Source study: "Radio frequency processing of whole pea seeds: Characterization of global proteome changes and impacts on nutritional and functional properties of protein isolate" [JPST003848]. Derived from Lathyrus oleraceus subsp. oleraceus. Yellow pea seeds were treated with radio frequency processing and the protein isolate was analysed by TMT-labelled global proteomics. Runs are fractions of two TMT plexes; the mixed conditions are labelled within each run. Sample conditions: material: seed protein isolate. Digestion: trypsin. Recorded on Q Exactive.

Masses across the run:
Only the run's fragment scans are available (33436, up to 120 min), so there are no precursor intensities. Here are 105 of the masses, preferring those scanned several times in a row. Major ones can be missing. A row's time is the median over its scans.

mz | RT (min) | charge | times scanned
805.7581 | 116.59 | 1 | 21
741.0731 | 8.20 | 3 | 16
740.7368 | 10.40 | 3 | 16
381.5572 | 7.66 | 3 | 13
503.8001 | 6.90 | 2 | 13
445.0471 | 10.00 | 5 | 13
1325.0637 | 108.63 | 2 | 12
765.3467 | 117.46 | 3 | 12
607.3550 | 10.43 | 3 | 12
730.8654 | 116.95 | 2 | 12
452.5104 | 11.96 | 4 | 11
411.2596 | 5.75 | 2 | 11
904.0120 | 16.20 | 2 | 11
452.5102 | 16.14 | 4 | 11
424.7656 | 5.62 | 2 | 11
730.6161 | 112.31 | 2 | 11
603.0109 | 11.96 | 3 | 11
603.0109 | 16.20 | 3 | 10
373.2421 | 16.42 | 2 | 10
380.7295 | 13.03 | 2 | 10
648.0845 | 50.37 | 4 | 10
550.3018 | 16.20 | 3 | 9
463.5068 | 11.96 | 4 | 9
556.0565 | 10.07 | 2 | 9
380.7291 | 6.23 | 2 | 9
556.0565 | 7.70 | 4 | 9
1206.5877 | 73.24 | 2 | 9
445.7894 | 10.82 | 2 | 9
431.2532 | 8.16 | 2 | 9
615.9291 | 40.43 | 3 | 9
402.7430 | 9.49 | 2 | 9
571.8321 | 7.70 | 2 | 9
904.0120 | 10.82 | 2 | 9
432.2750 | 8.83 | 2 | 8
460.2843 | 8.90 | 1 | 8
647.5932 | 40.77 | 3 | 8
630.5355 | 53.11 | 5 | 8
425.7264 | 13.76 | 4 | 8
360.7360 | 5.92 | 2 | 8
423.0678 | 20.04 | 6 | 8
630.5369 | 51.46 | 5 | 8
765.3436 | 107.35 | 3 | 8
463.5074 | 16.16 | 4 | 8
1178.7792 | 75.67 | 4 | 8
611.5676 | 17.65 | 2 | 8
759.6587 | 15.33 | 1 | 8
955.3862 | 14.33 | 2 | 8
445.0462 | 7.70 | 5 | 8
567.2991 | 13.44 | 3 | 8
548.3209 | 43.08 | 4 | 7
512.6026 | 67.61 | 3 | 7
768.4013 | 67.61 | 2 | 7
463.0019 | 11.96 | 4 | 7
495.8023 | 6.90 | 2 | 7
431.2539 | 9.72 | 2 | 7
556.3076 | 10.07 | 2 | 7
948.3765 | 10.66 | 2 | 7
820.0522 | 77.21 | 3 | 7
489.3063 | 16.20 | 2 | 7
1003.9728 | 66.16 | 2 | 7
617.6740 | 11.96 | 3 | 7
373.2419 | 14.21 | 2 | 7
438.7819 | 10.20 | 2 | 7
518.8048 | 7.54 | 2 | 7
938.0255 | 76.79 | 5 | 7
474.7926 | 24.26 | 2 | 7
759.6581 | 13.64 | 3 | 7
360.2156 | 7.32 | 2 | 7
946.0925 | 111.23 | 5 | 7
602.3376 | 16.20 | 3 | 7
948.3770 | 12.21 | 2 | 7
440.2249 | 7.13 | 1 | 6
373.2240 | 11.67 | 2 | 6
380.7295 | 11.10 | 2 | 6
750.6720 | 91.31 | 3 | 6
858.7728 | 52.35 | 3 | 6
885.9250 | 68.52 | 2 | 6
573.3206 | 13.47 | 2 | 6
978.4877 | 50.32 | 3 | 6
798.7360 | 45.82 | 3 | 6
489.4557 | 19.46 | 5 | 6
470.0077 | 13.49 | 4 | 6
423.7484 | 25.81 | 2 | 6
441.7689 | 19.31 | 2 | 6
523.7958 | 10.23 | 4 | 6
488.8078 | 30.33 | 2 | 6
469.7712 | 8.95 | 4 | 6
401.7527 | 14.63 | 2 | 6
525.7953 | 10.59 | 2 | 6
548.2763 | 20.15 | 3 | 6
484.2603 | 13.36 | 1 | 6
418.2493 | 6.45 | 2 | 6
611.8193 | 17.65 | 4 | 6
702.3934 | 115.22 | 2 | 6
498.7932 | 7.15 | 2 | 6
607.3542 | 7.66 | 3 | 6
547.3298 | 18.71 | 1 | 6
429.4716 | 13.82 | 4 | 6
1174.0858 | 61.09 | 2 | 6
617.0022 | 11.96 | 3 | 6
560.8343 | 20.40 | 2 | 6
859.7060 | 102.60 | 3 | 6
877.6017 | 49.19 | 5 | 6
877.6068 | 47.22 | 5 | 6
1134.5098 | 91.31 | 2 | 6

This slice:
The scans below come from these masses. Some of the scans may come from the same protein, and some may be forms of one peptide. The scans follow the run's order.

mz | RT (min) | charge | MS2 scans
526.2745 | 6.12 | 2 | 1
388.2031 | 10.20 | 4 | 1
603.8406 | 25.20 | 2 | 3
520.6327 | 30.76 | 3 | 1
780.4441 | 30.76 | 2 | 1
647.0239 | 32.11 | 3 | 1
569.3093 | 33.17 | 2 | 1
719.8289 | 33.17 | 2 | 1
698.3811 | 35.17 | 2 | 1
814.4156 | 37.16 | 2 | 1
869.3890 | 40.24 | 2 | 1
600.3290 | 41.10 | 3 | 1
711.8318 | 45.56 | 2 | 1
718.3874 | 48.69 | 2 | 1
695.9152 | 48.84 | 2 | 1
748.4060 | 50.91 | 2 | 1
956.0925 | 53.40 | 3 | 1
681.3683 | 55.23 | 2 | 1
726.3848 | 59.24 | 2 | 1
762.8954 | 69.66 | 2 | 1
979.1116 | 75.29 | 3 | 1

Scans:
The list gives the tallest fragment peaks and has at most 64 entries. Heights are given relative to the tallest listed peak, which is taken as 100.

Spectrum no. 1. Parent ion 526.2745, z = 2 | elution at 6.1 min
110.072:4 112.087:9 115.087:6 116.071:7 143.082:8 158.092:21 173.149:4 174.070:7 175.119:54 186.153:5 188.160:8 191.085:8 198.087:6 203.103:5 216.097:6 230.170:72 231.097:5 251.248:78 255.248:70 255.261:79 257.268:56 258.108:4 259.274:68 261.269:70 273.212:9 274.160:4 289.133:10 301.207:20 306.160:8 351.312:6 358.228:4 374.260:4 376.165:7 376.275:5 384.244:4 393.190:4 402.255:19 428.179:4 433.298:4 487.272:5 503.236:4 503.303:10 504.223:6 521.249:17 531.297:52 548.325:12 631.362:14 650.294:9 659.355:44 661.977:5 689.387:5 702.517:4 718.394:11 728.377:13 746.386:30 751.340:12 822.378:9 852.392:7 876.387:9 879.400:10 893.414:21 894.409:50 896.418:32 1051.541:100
Proposed sequence: [TMT6plex]-ATEQSMR (99%)
Protein: RRM domain-containing protein (KIW84_074274, A0A9D5A092)
Ions assigned:
y1	175.119
y2	306.160
y3	393.190
y4	521.249
y5	650.294
y6	751.340
b1	301.207
b2	402.255
b3	531.297
b4	659.355
b5	746.386
y1-NH3	158.092
y2-NH3	289.133
y3-NH3	376.165
y4-H2O	503.236
y4-NH3	504.223
b2-H2O	384.244
b5-H2O	728.377
a1	273.212
a2	374.260
a3	503.303
a4	631.362
a5	718.394
precursor	1051.541
immonium R-NH3	112.087
tag ion	230.170

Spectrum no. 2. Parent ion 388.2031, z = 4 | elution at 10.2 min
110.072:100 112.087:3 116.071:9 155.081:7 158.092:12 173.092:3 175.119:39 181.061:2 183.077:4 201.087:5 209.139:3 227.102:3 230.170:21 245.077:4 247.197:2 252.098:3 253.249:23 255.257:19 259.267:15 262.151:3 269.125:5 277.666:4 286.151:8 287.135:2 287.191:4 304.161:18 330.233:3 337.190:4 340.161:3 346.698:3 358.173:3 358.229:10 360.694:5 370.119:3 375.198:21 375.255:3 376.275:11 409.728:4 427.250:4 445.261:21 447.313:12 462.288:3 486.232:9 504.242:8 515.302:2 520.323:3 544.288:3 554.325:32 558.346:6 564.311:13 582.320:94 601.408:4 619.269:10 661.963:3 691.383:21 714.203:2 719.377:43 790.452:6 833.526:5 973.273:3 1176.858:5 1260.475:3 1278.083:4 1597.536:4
Proposed sequence: [TMT6plex]-GASHHVLDEAER (99%)
Protein: CCT-beta (KIW84_034237, A0A9D4XY30)
Ions assigned:
y1	175.119
y2	304.161
y3	375.198
y4	504.242
y5	619.269
b1	287.191
b2	358.229
b3	445.261
b4	582.320
b5	719.377
b6^2+	409.728
y1-NH3	158.092
y2-H2O	286.151
y2-NH3	287.135
y3-NH3	358.173
y4-H2O	486.232
b3-H2O	427.250
b4-H2O	564.311
a2	330.233
a4	554.325
a5	691.383
internal EA-CO	173.092
internal EA-H2O	183.077
internal EA	201.087
internal DE	245.077
immonium H	110.072
immonium R-NH3	112.087
tag ion	230.170

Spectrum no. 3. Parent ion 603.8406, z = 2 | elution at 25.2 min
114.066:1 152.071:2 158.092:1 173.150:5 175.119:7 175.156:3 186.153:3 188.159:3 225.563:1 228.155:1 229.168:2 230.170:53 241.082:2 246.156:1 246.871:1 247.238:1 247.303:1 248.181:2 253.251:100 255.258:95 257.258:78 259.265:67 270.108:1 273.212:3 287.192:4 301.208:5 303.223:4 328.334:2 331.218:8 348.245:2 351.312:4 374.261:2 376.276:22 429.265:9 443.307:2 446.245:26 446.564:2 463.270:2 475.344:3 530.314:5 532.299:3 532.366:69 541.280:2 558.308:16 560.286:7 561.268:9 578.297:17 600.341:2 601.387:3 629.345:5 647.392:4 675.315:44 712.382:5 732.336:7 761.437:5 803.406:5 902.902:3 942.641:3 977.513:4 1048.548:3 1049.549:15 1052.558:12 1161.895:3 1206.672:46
Proposed sequence: [TMT6plex]-TDNN[Deamidated]GVK[TMT6plex] (99%)
Protein: Outer envelope pore protein 16-2, chloroplastic (KIW84_014402, A0A9D5GZ63)
Ions assigned:
y1	376.276
y2	475.344
y3	532.366
y4	647.392
y5	761.437
b1	331.218
b2	446.245
b3	560.286
b4	675.315
b5	732.336
a1	303.223
a3	532.299
precursor	1206.672
tag ion	230.170

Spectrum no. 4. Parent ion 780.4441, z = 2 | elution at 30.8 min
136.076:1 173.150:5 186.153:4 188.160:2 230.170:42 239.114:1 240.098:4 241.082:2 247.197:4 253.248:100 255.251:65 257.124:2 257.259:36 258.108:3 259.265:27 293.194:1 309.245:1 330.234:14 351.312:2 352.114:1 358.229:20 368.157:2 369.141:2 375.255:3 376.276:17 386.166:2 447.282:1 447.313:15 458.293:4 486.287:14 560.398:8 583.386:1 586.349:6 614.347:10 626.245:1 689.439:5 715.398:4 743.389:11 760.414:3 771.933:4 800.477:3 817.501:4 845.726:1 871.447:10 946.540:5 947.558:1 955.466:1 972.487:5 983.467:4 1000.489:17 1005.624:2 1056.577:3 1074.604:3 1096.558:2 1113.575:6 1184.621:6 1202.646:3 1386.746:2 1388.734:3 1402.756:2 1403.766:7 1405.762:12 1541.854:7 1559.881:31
Proposed sequence: [TMT6plex]-QQQEQELAK[TMT6plex] (99%)
Protein: PCI domain-containing protein (KIW84_060041, A0A9D4W097)
Ions assigned:
y1	376.276
y2	447.313
y3	560.398
y4	689.439
y5	817.501
y6	946.540
y7	1074.604
b1	358.229
b2	486.287
b3	614.347
b4	743.389
b5	871.447
b6	1000.489
b7	1113.575
b8	1184.621
y5-NH3	800.477
b6-NH3	983.467
a1	330.234
a2	458.293
a3	586.349
a4	715.398
precursor-NH3^2+	771.933
precursor	1559.881
internal QQE-H2O	368.157
internal QQE	386.166
tag ion	230.170

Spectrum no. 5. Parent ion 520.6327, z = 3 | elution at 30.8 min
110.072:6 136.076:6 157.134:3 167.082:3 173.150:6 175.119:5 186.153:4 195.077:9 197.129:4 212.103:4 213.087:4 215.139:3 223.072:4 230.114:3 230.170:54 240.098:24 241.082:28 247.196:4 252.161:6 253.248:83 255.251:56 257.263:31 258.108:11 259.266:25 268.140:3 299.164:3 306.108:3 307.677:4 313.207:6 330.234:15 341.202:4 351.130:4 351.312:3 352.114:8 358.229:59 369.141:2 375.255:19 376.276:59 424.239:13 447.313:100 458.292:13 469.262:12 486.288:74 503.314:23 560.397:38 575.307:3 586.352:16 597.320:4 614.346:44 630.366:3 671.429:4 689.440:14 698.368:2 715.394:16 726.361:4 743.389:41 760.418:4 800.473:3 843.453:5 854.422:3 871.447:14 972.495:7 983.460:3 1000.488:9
The same neutral mass as scan 4, in a different charge state and at about the same time. Shared peaks include that scan's b3, b4, b5, b6, y1, y2, y3 and y4.
Proposed sequence: [TMT6plex]-QQQEQELAK[TMT6plex] (99%)
Protein: PCI domain-containing protein (KIW84_060041, A0A9D4W097)
Ions assigned:
y1	376.276
y2	447.313
y3	560.397
y4	689.440
b1	358.229
b2	486.288
b3	614.346
b4	743.389
b5	871.447
b6	1000.488
y4-H2O	671.429
y5-NH3	800.473
b2-NH3	469.262
b3-NH3	597.320
b4-NH3	726.361
b5-NH3	854.422
b6-NH3	983.460
a1	330.234
a2	458.292
a3	586.352
a4	715.394
a5	843.453
a6	972.495
internal QE-CO	230.114
internal QE-H2O	240.098
internal QE	258.108
tag ion	230.170

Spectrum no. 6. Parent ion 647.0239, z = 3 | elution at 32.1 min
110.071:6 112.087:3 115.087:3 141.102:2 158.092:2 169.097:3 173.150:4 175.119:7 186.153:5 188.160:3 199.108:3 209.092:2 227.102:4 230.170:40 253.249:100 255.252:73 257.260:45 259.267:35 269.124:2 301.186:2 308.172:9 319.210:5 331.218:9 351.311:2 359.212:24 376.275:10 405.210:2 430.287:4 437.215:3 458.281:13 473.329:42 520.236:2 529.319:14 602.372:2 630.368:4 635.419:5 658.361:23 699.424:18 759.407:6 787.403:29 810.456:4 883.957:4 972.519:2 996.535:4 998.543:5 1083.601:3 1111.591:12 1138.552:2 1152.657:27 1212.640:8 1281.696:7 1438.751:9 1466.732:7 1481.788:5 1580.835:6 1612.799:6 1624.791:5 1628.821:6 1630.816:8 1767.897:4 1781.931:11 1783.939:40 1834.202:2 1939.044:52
Proposed sequence: [TMT6plex]-EVAEEPAREPEPK[TMT6plex] (99%)
Protein: Acetyltransferase component of pyruvate dehydrogenase complex (KIW84_045811, A0A9D5AXP6)
Ions assigned:
y1	376.275
y2	473.329
y3	602.372
y4	699.424
y8	1152.657
y9	1281.696
y11	1481.788
y12	1580.835
b1	359.212
b2	458.281
b3	529.319
b4	658.361
b5	787.403
b8	1111.591
b11	1466.732
y5-H2O	810.456
a1	331.218
a2	430.287
a4	630.368
a5	759.407
a8	1083.601
precursor	1939.044
immonium R-NH3	112.087
tag ion	230.170

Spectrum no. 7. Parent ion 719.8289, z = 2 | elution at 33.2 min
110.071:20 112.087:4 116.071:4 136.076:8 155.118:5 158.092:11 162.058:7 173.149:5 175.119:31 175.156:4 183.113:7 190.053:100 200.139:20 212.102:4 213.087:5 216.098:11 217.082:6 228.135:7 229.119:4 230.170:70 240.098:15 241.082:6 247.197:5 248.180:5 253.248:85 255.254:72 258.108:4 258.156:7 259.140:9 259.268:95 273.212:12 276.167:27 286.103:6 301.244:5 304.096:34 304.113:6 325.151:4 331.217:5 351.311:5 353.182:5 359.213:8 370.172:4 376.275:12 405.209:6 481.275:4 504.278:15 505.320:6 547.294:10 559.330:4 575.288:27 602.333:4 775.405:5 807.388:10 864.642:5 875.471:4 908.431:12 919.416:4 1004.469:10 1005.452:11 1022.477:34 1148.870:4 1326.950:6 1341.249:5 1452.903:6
Proposed sequence: [Acetyl]-M[Oxidation]NLNTSSEVETR (99%)
Protein: Outer envelope pore protein 16-2, chloroplastic (KIW84_014402, A0A9D5GZ63)
Ions assigned:
y1	175.119
y2	276.167
y3	405.209
y4	504.278
y7	807.388
y8	908.431
y9	1022.477
b1	190.053
b2	304.096
y1-NH3	158.092
y2-H2O	258.156
y2-NH3	259.140
y9-H2O	1004.469
y9-NH3	1005.452
b2-CH4SO	240.098
b3-CH4SO	353.182
a1	162.058
internal SSE-H2O	286.103
internal SSE	304.113
immonium R-NH3	112.087

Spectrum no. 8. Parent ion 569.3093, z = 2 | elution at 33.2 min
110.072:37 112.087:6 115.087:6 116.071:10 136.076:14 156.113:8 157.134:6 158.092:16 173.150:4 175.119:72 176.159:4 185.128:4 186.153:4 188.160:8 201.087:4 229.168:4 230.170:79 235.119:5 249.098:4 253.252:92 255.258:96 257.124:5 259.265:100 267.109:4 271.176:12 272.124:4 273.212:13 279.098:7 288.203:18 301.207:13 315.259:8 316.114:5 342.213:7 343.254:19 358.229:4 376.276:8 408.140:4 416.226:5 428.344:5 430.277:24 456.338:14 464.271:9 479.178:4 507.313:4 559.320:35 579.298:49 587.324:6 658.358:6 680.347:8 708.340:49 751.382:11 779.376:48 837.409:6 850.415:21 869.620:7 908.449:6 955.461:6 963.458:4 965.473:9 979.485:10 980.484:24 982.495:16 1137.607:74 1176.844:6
Proposed sequence: [TMT6plex]-AYDEAALR (99%)
Protein: AP2/ERF domain-containing protein (KIW84_065163, A0A9D4WG93)
Ions assigned:
y1	175.119
y2	288.203
y4	430.277
y5	559.320
y7	837.409
b1	301.207
b2	464.271
b3	579.298
b4	708.340
b5	779.376
b6	850.415
y1-NH3	158.092
y2-NH3	271.176
y3-NH3	342.213
a1	273.212
a4	680.347
a5	751.382
precursor	1137.607
internal EAA	272.124
internal DEA	316.114
internal YDE	408.140
internal YDEA	479.178
immonium R-NH3	112.087
immonium Y	136.076
tag ion	230.170

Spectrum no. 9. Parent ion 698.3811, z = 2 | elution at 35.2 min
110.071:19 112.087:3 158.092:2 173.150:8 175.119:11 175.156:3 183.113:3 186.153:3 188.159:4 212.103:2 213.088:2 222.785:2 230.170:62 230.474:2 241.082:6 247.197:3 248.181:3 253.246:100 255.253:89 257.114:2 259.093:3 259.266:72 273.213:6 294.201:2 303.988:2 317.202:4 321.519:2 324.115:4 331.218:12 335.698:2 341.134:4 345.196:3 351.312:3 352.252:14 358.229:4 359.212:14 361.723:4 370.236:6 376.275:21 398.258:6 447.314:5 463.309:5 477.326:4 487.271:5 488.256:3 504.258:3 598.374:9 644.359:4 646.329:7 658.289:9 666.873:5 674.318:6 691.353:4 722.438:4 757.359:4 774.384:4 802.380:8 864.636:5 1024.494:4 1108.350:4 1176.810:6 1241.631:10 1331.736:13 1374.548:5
Proposed sequence: [TMT6plex]-EEGEQFAK[TMT6plex] (75%) / something unlisted (25%)
Protein: Ras- protein RABB1c (KIW84_014713, A0A9D5GZL6), if the peptide is right
Ions assigned:
y1	376.275
y2	447.314
y4	722.438
y4^2+	361.723
b1	359.212
b2	488.256
b4	674.318
b5	802.380
a1	331.218
a4	646.329
a5	774.384
tag ion	230.170

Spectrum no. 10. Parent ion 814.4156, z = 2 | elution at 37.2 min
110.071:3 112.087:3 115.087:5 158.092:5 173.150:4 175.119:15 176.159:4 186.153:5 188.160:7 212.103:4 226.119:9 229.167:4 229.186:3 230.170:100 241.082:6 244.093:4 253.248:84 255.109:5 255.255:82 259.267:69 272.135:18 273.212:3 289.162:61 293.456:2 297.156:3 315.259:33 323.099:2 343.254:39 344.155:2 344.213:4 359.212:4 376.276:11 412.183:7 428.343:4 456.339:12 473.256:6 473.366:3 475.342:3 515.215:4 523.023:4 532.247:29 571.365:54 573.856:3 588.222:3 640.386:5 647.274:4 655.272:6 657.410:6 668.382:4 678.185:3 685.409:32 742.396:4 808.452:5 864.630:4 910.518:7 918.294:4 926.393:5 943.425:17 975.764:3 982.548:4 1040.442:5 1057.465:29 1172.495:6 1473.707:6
Proposed sequence: [TMT6plex]-LIDNPQADQDNR (99%)
Protein: TOM1-like protein 2 (KIW84_032041, A0A9D5B1P8)
Ions assigned:
y1	175.119
y2	289.162
y4	532.247
y5	647.274
y8	943.425
y9	1057.465
y10	1172.495
b1	343.254
b2	456.339
b3	571.365
b4	685.409
b6	910.518
y1-NH3	158.092
y2-NH3	272.135
y8-NH3	926.393
y9-NH3	1040.442
b4-NH3	668.382
a1	315.259
a2	428.343
a4	657.410
internal NP	212.103
internal PQ	226.119
internal DQ	244.093
internal PQA	297.156
internal PQAD	412.183
internal PQADQD	655.272
immonium R-NH3	112.087
tag ion	230.170

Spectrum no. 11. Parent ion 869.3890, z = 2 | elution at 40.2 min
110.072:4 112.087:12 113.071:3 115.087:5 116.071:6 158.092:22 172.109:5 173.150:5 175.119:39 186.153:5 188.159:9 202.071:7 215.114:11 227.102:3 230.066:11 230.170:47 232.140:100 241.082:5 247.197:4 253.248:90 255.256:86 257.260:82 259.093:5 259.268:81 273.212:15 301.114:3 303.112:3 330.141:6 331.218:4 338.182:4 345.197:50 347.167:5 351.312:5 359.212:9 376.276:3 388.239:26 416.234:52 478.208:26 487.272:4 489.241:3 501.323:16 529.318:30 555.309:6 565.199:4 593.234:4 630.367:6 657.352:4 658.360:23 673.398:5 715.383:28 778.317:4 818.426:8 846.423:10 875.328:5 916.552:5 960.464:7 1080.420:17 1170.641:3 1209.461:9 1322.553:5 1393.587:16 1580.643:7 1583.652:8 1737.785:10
Proposed sequence: [TMT6plex]-DAIEGMNGQDMDGR (99%)
Protein: RRM domain-containing protein (KIW84_074274, A0A9D5A092)
Ions assigned:
y1	175.119
y2	232.140
y3	347.167
y4	478.208
y5	593.234
y7	778.317
y10	1080.420
y11	1209.461
y12	1322.553
y13	1393.587
b1	345.197
b2	416.234
b3	529.318
b4	658.360
b5	715.383
b6	846.423
b7	960.464
y1-NH3	158.092
y2-NH3	215.114
y3-NH3	330.141
y8-NH3	875.328
a2	388.239
a3	501.323
a4	630.367
a6	818.426
internal GQD	301.114
internal GMN	303.112
immonium R-NH3	112.087
tag ion	230.170

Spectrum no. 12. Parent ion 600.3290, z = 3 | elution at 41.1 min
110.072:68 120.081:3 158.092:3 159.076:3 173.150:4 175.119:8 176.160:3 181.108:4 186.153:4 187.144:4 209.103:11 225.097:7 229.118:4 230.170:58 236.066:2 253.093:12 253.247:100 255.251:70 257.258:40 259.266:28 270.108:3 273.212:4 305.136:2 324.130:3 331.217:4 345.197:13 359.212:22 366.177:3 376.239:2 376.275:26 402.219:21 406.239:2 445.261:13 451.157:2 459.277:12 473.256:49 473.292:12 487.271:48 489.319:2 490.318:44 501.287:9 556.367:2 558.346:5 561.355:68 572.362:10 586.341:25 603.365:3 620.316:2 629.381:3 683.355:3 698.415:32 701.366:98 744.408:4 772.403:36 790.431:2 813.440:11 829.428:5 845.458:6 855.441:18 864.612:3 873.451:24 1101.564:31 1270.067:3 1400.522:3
Proposed sequence: [TMT6plex]-DGAIDATLDHANK[TMT6plex] (99%)
Protein: PCI domain-containing protein (KIW84_060041, A0A9D4W097)
Ions assigned:
y1	376.275
y2	490.318
y3	561.355
y4	698.415
y5	813.440
b1	345.197
b2	402.219
b3	473.256
b4	586.341
b5	701.366
b6	772.403
b7	873.451
b9	1101.564
y2-NH3	473.292
b5-H2O	683.355
b7-H2O	855.441
a3	445.261
a4	558.346
a6	744.408
a7	845.458
internal HA-CO	181.108
internal HA	209.103
internal DH-CO	225.097
internal ID	229.118
internal DH	253.093
internal DHA	324.130
internal LDH	366.177
immonium H	110.072
tag ion	230.170

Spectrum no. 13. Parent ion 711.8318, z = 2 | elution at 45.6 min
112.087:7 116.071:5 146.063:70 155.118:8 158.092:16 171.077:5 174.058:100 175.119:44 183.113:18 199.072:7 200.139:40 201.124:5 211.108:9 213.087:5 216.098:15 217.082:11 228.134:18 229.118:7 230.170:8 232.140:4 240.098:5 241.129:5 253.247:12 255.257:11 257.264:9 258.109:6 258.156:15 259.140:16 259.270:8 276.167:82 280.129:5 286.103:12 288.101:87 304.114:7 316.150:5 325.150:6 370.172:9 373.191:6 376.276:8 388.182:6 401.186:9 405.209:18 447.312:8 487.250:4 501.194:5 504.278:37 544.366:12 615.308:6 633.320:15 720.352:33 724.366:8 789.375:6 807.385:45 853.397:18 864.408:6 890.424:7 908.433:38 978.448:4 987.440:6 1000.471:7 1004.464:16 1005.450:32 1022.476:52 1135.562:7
Compared with scan 7, the neutral mass is about 15.99 Da lighter. Recurring here: that scan's y1, y2, y3, y4, y7, y8 and y9. Shifted by that mass: that scan's b1 to 174.058, b2 to 288.101.
Proposed sequence: [Acetyl]-MNLNTSSEVETR (99%)
Protein: Outer envelope pore protein 16-2, chloroplastic (KIW84_014402, A0A9D5GZ63)
Ions assigned:
y1	175.119
y2	276.167
y3	405.209
y4	504.278
y5	633.320
y6	720.352
y7	807.385
y8	908.433
y9	1022.476
y10	1135.562
b1	174.058
b2	288.101
b3	401.186
y1-NH3	158.092
y2-H2O	258.156
y2-NH3	259.140
y3-NH3	388.182
y4-NH3	487.250
y5-H2O	615.308
y7-H2O	789.375
y8-H2O	890.424
y9-H2O	1004.464
y9-NH3	1005.450
a1	146.063
a3	373.191
internal SE-H2O	199.072
internal NL-CO	200.139
internal EV-CO	201.124
internal EV-H2O	211.108
internal NT	216.098
internal SE	217.082
internal NL	228.134
internal EV	229.118
internal SSE-H2O	286.103
internal SSE	304.114
internal SEV	316.150
immonium R-NH3	112.087

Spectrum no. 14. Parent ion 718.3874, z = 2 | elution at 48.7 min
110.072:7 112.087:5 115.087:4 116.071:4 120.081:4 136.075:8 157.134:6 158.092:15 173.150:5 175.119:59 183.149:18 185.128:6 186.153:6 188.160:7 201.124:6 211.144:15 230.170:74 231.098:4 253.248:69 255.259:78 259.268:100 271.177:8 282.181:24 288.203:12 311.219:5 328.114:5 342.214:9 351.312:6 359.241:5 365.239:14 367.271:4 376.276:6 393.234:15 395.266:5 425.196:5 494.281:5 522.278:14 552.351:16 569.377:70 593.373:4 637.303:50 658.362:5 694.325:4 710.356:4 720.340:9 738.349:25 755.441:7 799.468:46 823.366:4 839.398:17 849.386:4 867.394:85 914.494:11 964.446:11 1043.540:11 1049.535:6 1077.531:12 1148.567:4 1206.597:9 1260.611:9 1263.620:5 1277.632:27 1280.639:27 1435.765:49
Proposed sequence: [TMT6plex]-YEDTEPLALR (99%)
Protein: Uncharacterized protein (KIW84_050534, A0A9D5ACI6)
Ions assigned:
y1	175.119
y2	288.203
y3	359.241
y5	569.377
y7	799.468
y8	914.494
y9	1043.540
b1	393.234
b2	522.278
b3	637.303
b4	738.349
b5	867.394
b6	964.446
b7	1077.531
b8	1148.567
y1-NH3	158.092
y2-NH3	271.177
y3-NH3	342.214
y5-NH3	552.351
b4-H2O	720.340
b5-H2O	849.386
a1	365.239
a2	494.281
a4	710.356
a5	839.398
a7	1049.535
precursor	1435.765
internal LA-CO	157.134
internal PL-CO	183.149
internal LA	185.128
internal PL	211.144
internal TE	231.098
internal PLA	282.181
internal PLAL	395.266
immonium R-NH3	112.087
immonium Y	136.075
tag ion	230.170

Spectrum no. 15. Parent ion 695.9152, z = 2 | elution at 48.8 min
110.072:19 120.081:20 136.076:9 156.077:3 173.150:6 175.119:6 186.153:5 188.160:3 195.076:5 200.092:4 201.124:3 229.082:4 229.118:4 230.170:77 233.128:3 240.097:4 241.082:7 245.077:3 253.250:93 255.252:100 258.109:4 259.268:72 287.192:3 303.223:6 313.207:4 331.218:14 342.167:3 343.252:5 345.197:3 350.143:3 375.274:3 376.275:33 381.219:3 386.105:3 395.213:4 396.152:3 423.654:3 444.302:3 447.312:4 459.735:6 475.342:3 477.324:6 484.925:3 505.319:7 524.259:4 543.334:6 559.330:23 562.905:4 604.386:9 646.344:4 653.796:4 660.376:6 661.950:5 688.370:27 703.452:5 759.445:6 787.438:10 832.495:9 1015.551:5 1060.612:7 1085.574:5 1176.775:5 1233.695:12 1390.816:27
Proposed sequence: [TMT6plex]-TLDEVVEK[TMT6plex] (99%)
Protein: DEK-C domain-containing protein (KIW84_054739, A0A9D4WTX6)
Ions assigned:
y1	376.275
y2	505.319
y3	604.386
y4	703.452
y5	832.495
y7	1060.612
b1	331.218
b2	444.302
b3	559.330
b4	688.370
b5	787.438
b7	1015.551
a1	303.223
a4	660.376
a5	759.445
precursor	1390.816
tag ion	230.170

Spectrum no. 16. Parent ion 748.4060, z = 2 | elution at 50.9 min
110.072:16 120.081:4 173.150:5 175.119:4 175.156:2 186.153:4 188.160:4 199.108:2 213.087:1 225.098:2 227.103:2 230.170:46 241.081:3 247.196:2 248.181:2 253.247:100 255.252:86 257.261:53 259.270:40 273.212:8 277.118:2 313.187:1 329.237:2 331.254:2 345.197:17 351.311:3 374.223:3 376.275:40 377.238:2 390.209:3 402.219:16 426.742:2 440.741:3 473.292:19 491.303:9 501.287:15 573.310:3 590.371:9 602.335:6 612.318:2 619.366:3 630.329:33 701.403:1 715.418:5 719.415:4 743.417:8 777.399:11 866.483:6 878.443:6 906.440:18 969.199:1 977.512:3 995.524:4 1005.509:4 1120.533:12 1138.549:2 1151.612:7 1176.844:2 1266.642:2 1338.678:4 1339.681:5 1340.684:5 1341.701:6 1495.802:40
Proposed sequence: [TMT6plex]-DGVEFEVDK[TMT6plex] (99%)
Protein: Uncharacterized protein (KIW84_043309, A0A9D4XH58)
Ions assigned:
y1	376.275
y2	491.303
y3	590.371
y4	719.415
y5	866.483
y6	995.524
y8	1151.612
b1	345.197
b2	402.219
b3	501.287
b4	630.329
b5	777.399
b6	906.440
b7	1005.509
b8	1120.533
y4-H2O	701.403
y6-H2O	977.512
b4-H2O	612.318
a2	374.223
a3	473.292
a4	602.335
a6	878.443
precursor	1495.802
immonium F	120.081
tag ion	230.170

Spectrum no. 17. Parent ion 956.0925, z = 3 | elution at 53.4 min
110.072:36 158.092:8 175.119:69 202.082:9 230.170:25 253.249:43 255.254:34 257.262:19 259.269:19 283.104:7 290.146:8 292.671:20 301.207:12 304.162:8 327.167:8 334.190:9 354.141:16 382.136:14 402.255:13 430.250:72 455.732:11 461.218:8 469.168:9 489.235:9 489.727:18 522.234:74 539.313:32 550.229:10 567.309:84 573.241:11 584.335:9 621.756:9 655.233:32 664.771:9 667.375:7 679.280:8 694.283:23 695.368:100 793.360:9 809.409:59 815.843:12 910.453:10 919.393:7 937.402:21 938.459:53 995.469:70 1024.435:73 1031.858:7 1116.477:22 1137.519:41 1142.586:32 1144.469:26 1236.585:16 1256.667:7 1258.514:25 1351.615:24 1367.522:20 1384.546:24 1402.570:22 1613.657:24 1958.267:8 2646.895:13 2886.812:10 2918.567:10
Proposed sequence: [+229.1629]-AEHQNEGC[+45.9877]NSGIDVISGSVGDMSER (90%)
Protein: CCT-beta (KIW84_034237, A0A9D4XY30)
Ions assigned:
y1	175.119
y2	304.162
y4	522.234
y6	694.283
y9	937.402
y10	1024.435
y11	1137.519
y12	1236.585
y13	1351.615
b1	301.207
b2	430.250
b3	567.309
b4	695.368
b5	809.409
b6	938.459
b7	995.469
b8	1144.469
b9	1258.514
b11	1402.570
b13^2+	815.843
y1-NH3	158.092
y9-H2O	919.393
b6-NH3^2+	461.218
b7-H2O^2+	489.235
b7-NH3^2+	489.727
b11-H2O	1384.546
b13-NH3	1613.657
a2	402.255
a3	539.313
a4	667.375
a6	910.453
a8	1116.477
internal NS	202.082
immonium H	110.072
tag ion	230.170

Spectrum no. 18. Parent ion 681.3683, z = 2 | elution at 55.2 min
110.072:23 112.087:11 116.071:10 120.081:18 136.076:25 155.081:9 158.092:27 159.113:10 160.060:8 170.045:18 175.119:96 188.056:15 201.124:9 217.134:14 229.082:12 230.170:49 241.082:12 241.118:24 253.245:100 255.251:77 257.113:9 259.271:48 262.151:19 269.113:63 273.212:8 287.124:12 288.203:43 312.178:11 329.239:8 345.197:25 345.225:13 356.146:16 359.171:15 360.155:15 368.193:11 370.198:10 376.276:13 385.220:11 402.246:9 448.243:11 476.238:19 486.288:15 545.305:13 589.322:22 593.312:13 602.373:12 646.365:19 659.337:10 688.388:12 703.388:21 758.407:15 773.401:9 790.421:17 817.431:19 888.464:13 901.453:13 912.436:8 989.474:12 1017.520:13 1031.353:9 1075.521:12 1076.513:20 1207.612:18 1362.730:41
Proposed sequence: [TMT6plex]-DMLVEAELGR (99%)
Protein: Ketose-bisphosphate aldolase class-II family protein (KIW84_010804, A0A9D4YKT7)
Ions assigned:
y1	175.119
y3	345.225
y5	545.305
b1	345.197
b2	476.238
b3	589.322
b4	688.388
b5	817.431
b6	888.464
b7	1017.520
y1-NH3	158.092
a2	448.243
immonium R-NH3	112.087
tag ion	230.170

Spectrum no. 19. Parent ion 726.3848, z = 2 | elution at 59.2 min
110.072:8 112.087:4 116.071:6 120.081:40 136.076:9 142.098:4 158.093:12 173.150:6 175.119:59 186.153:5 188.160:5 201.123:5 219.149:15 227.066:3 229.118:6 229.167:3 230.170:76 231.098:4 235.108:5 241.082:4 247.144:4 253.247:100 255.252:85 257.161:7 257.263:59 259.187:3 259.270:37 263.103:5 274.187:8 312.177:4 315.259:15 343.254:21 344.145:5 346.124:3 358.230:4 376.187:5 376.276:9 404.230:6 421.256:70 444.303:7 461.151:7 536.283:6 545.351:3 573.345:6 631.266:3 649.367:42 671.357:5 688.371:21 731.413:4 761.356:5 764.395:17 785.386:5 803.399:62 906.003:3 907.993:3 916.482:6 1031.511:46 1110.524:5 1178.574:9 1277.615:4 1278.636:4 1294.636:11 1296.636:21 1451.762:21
Proposed sequence: [TMT6plex]-LTEDDIDFVR (99%)
Protein: Nicotinate phosphoribosyltransferase (KIW84_042641, A0A9D4XFS7)
Ions assigned:
y1	175.119
y2	274.187
y3	421.256
y4	536.283
y5	649.367
y6	764.395
b1	343.254
b2	444.303
b3	573.345
b4	688.371
b5	803.399
b6	916.482
b7	1031.511
b8	1178.574
y1-NH3	158.093
y2-NH3	257.161
y3-NH3	404.230
b5-H2O	785.386
a1	315.259
a3	545.351
precursor	1451.762
internal DI-CO	201.123
internal FV-CO	219.149
internal DI	229.118
internal TE	231.098
internal DF-CO	235.108
internal FV	247.144
internal DF	263.103
internal DDI	344.145
internal TED	346.124
internal IDF	376.187
internal TEDD	461.151
immonium R-NH3	112.087
immonium F	120.081
tag ion	230.170

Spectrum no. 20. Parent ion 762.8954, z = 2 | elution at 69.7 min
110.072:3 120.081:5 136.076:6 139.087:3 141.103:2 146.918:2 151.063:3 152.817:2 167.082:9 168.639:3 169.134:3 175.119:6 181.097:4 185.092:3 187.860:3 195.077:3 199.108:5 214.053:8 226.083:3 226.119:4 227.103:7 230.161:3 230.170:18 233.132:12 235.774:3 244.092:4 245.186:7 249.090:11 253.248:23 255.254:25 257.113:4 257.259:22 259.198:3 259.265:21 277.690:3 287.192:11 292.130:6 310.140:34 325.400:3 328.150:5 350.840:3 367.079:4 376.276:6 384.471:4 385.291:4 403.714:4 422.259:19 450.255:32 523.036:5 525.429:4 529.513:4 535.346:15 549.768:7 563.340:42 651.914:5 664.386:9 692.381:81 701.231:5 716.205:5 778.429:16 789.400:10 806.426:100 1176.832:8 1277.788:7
Proposed sequence: [TMT6plex]-GYIENPETM[Oxidation]LL (90%) / [TMT6plex]-GYIENP[Oxidation]ETMLL (10%)
Protein: Acetyltransferase component of pyruvate dehydrogenase complex (KIW84_045811, A0A9D5AXP6)
Ions assigned for the leading candidate:
y2	245.186
b1	287.192
b2	450.255
b3	563.340
b4	692.381
b5	806.426
b5-NH3	789.400
a1	259.198
a2	422.259
a3	535.346
a4	664.386
a5	778.429
internal PE-CO	199.108
internal EN-H2O	226.083
internal PE	227.103
internal EN	244.092
internal TM[Oxidation]	249.090
internal PET-H2O	310.140
internal PET	328.150
immonium Y	136.076
tag ion	230.170

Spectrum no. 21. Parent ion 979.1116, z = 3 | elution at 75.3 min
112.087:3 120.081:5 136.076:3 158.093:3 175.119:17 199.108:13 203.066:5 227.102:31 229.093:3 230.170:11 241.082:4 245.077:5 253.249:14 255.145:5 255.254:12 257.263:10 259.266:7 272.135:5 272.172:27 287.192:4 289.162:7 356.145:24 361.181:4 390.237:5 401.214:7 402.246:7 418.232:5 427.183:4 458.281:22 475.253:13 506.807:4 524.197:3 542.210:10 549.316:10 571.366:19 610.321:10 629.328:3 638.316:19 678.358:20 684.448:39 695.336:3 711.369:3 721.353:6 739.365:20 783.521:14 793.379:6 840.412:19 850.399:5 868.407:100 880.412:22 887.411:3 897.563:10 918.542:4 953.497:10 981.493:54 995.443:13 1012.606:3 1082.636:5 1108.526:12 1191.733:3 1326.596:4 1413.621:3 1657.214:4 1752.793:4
Proposed sequence: [TMT6plex]-GMGYTELPEEADSSMLDSDEFLNR (99%)
Protein: Uncharacterized protein (KIW84_025266, A0A9D4YK31)
Ions assigned:
y1	175.119
y2	289.162
y3	402.246
y4	549.316
y5	678.358
y6	793.379
y7	880.412
y8	995.443
y9	1108.526
y11	1326.596
y12	1413.621
b1	287.192
b2	418.232
b3	475.253
b4	638.316
b5	739.365
b6	868.407
b7	981.493
y1-NH3	158.093
y2-NH3	272.135
b5-H2O	721.353
b6-H2O	850.399
a2	390.237
a4	610.321
a5	711.369
a6	840.412
a7	953.497
internal PE-CO	199.108
internal DS	203.066
internal PE	227.102
internal DE	245.077
internal PEE	356.145
internal PEEA	427.183
internal PEEAD	542.210
immonium R-NH3	112.087
immonium F	120.081
immonium Y	136.076
tag ion	230.170

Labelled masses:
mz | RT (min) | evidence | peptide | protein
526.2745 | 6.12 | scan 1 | [TMT6plex]-ATEQSMR | RRM domain-containing protein (A0A9D5A092)
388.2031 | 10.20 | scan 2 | [TMT6plex]-GASHHVLDEAER | CCT-beta (A0A9D4XY30)
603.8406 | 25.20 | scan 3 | [TMT6plex]-TDNN[Deamidated]GVK[TMT6plex] | Outer envelope pore protein 16-2, chloroplastic (A0A9D5GZ63)
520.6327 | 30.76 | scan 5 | [TMT6plex]-QQQEQELAK[TMT6plex] | PCI domain-containing protein (A0A9D4W097)
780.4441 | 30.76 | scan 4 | [TMT6plex]-QQQEQELAK[TMT6plex] | PCI domain-containing protein (A0A9D4W097)
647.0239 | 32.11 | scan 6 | [TMT6plex]-EVAEEPAREPEPK[TMT6plex] | Acetyltransferase component of pyruvate dehydrogenase complex (A0A9D5AXP6)
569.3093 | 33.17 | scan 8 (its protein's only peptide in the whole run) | [TMT6plex]-AYDEAALR | AP2/ERF domain-containing protein (A0A9D4WG93) (rests on one peptide)
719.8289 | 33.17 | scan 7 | [Acetyl]-M[Oxidation]NLNTSSEVETR | Outer envelope pore protein 16-2, chloroplastic (A0A9D5GZ63)
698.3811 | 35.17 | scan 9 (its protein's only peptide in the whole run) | [TMT6plex]-EEGEQFAK[TMT6plex] (uncertain) | Ras- protein RABB1c (A0A9D5GZL6), if the peptide is right (rests on one peptide)
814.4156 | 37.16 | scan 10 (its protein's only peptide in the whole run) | [TMT6plex]-LIDNPQADQDNR | TOM1-like protein 2 (A0A9D5B1P8) (rests on one peptide)
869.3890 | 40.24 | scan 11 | [TMT6plex]-DAIEGMNGQDMDGR | RRM domain-containing protein (A0A9D5A092)
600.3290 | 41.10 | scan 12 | [TMT6plex]-DGAIDATLDHANK[TMT6plex] | PCI domain-containing protein (A0A9D4W097)
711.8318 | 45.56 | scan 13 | [Acetyl]-MNLNTSSEVETR | Outer envelope pore protein 16-2, chloroplastic (A0A9D5GZ63)
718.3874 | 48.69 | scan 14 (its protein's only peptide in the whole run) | [TMT6plex]-YEDTEPLALR | Uncharacterized protein (A0A9D5ACI6) (rests on one peptide)
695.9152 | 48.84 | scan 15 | [TMT6plex]-TLDEVVEK[TMT6plex] | DEK-C domain-containing protein (A0A9D4WTX6)
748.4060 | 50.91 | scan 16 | [TMT6plex]-DGVEFEVDK[TMT6plex] | Uncharacterized protein (A0A9D4XH58)
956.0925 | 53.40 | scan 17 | [+229.1629]-AEHQNEGC[+45.9877]NSGIDVISGSVGDMSER | CCT-beta (A0A9D4XY30)
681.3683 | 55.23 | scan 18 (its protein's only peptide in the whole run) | [TMT6plex]-DMLVEAELGR | Ketose-bisphosphate aldolase class-II family protein (A0A9D4YKT7) (rests on one peptide)
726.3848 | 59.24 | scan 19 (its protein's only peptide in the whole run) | [TMT6plex]-LTEDDIDFVR | Nicotinate phosphoribosyltransferase (A0A9D4XFS7) (rests on one peptide)
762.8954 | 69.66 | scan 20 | [TMT6plex]-GYIENPETM[Oxidation]LL (site uncertain) | Acetyltransferase component of pyruvate dehydrogenase complex (A0A9D5AXP6)
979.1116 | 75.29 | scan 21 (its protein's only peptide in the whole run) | [TMT6plex]-GMGYTELPEEADSSMLDSDEFLNR | Uncharacterized protein (A0A9D4YK31) (rests on one peptide)

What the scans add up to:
- Scans 1 and 11: 2 peptides of RRM domain-containing protein (KIW84_074274, A0A9D5A092). These scans cover residues 57-77 of its 168 residues.
- Scans 2 and 17: 2 peptides of CCT-beta (KIW84_034237, A0A9D4XY30). These scans cover residues 372-383 and 462-486 of its 527 residues.
- Scans 3, 7 and 13: 2 peptides of Outer envelope pore protein 16-2, chloroplastic (KIW84_014402, A0A9D5GZ63). These scans cover residues 24-35 and 90-96 of its 205 residues.
- Scans 4, 5 and 12: 2 peptides of PCI domain-containing protein (KIW84_060041, A0A9D4W097). These scans cover residues 402-414 and 472-480 of its 491 residues.
- Scans 6 and 20: 2 peptides of Acetyltransferase component of pyruvate dehydrogenase complex (KIW84_045811, A0A9D5AXP6). These scans cover residues 230-242 and 538-548 of its 548 residues.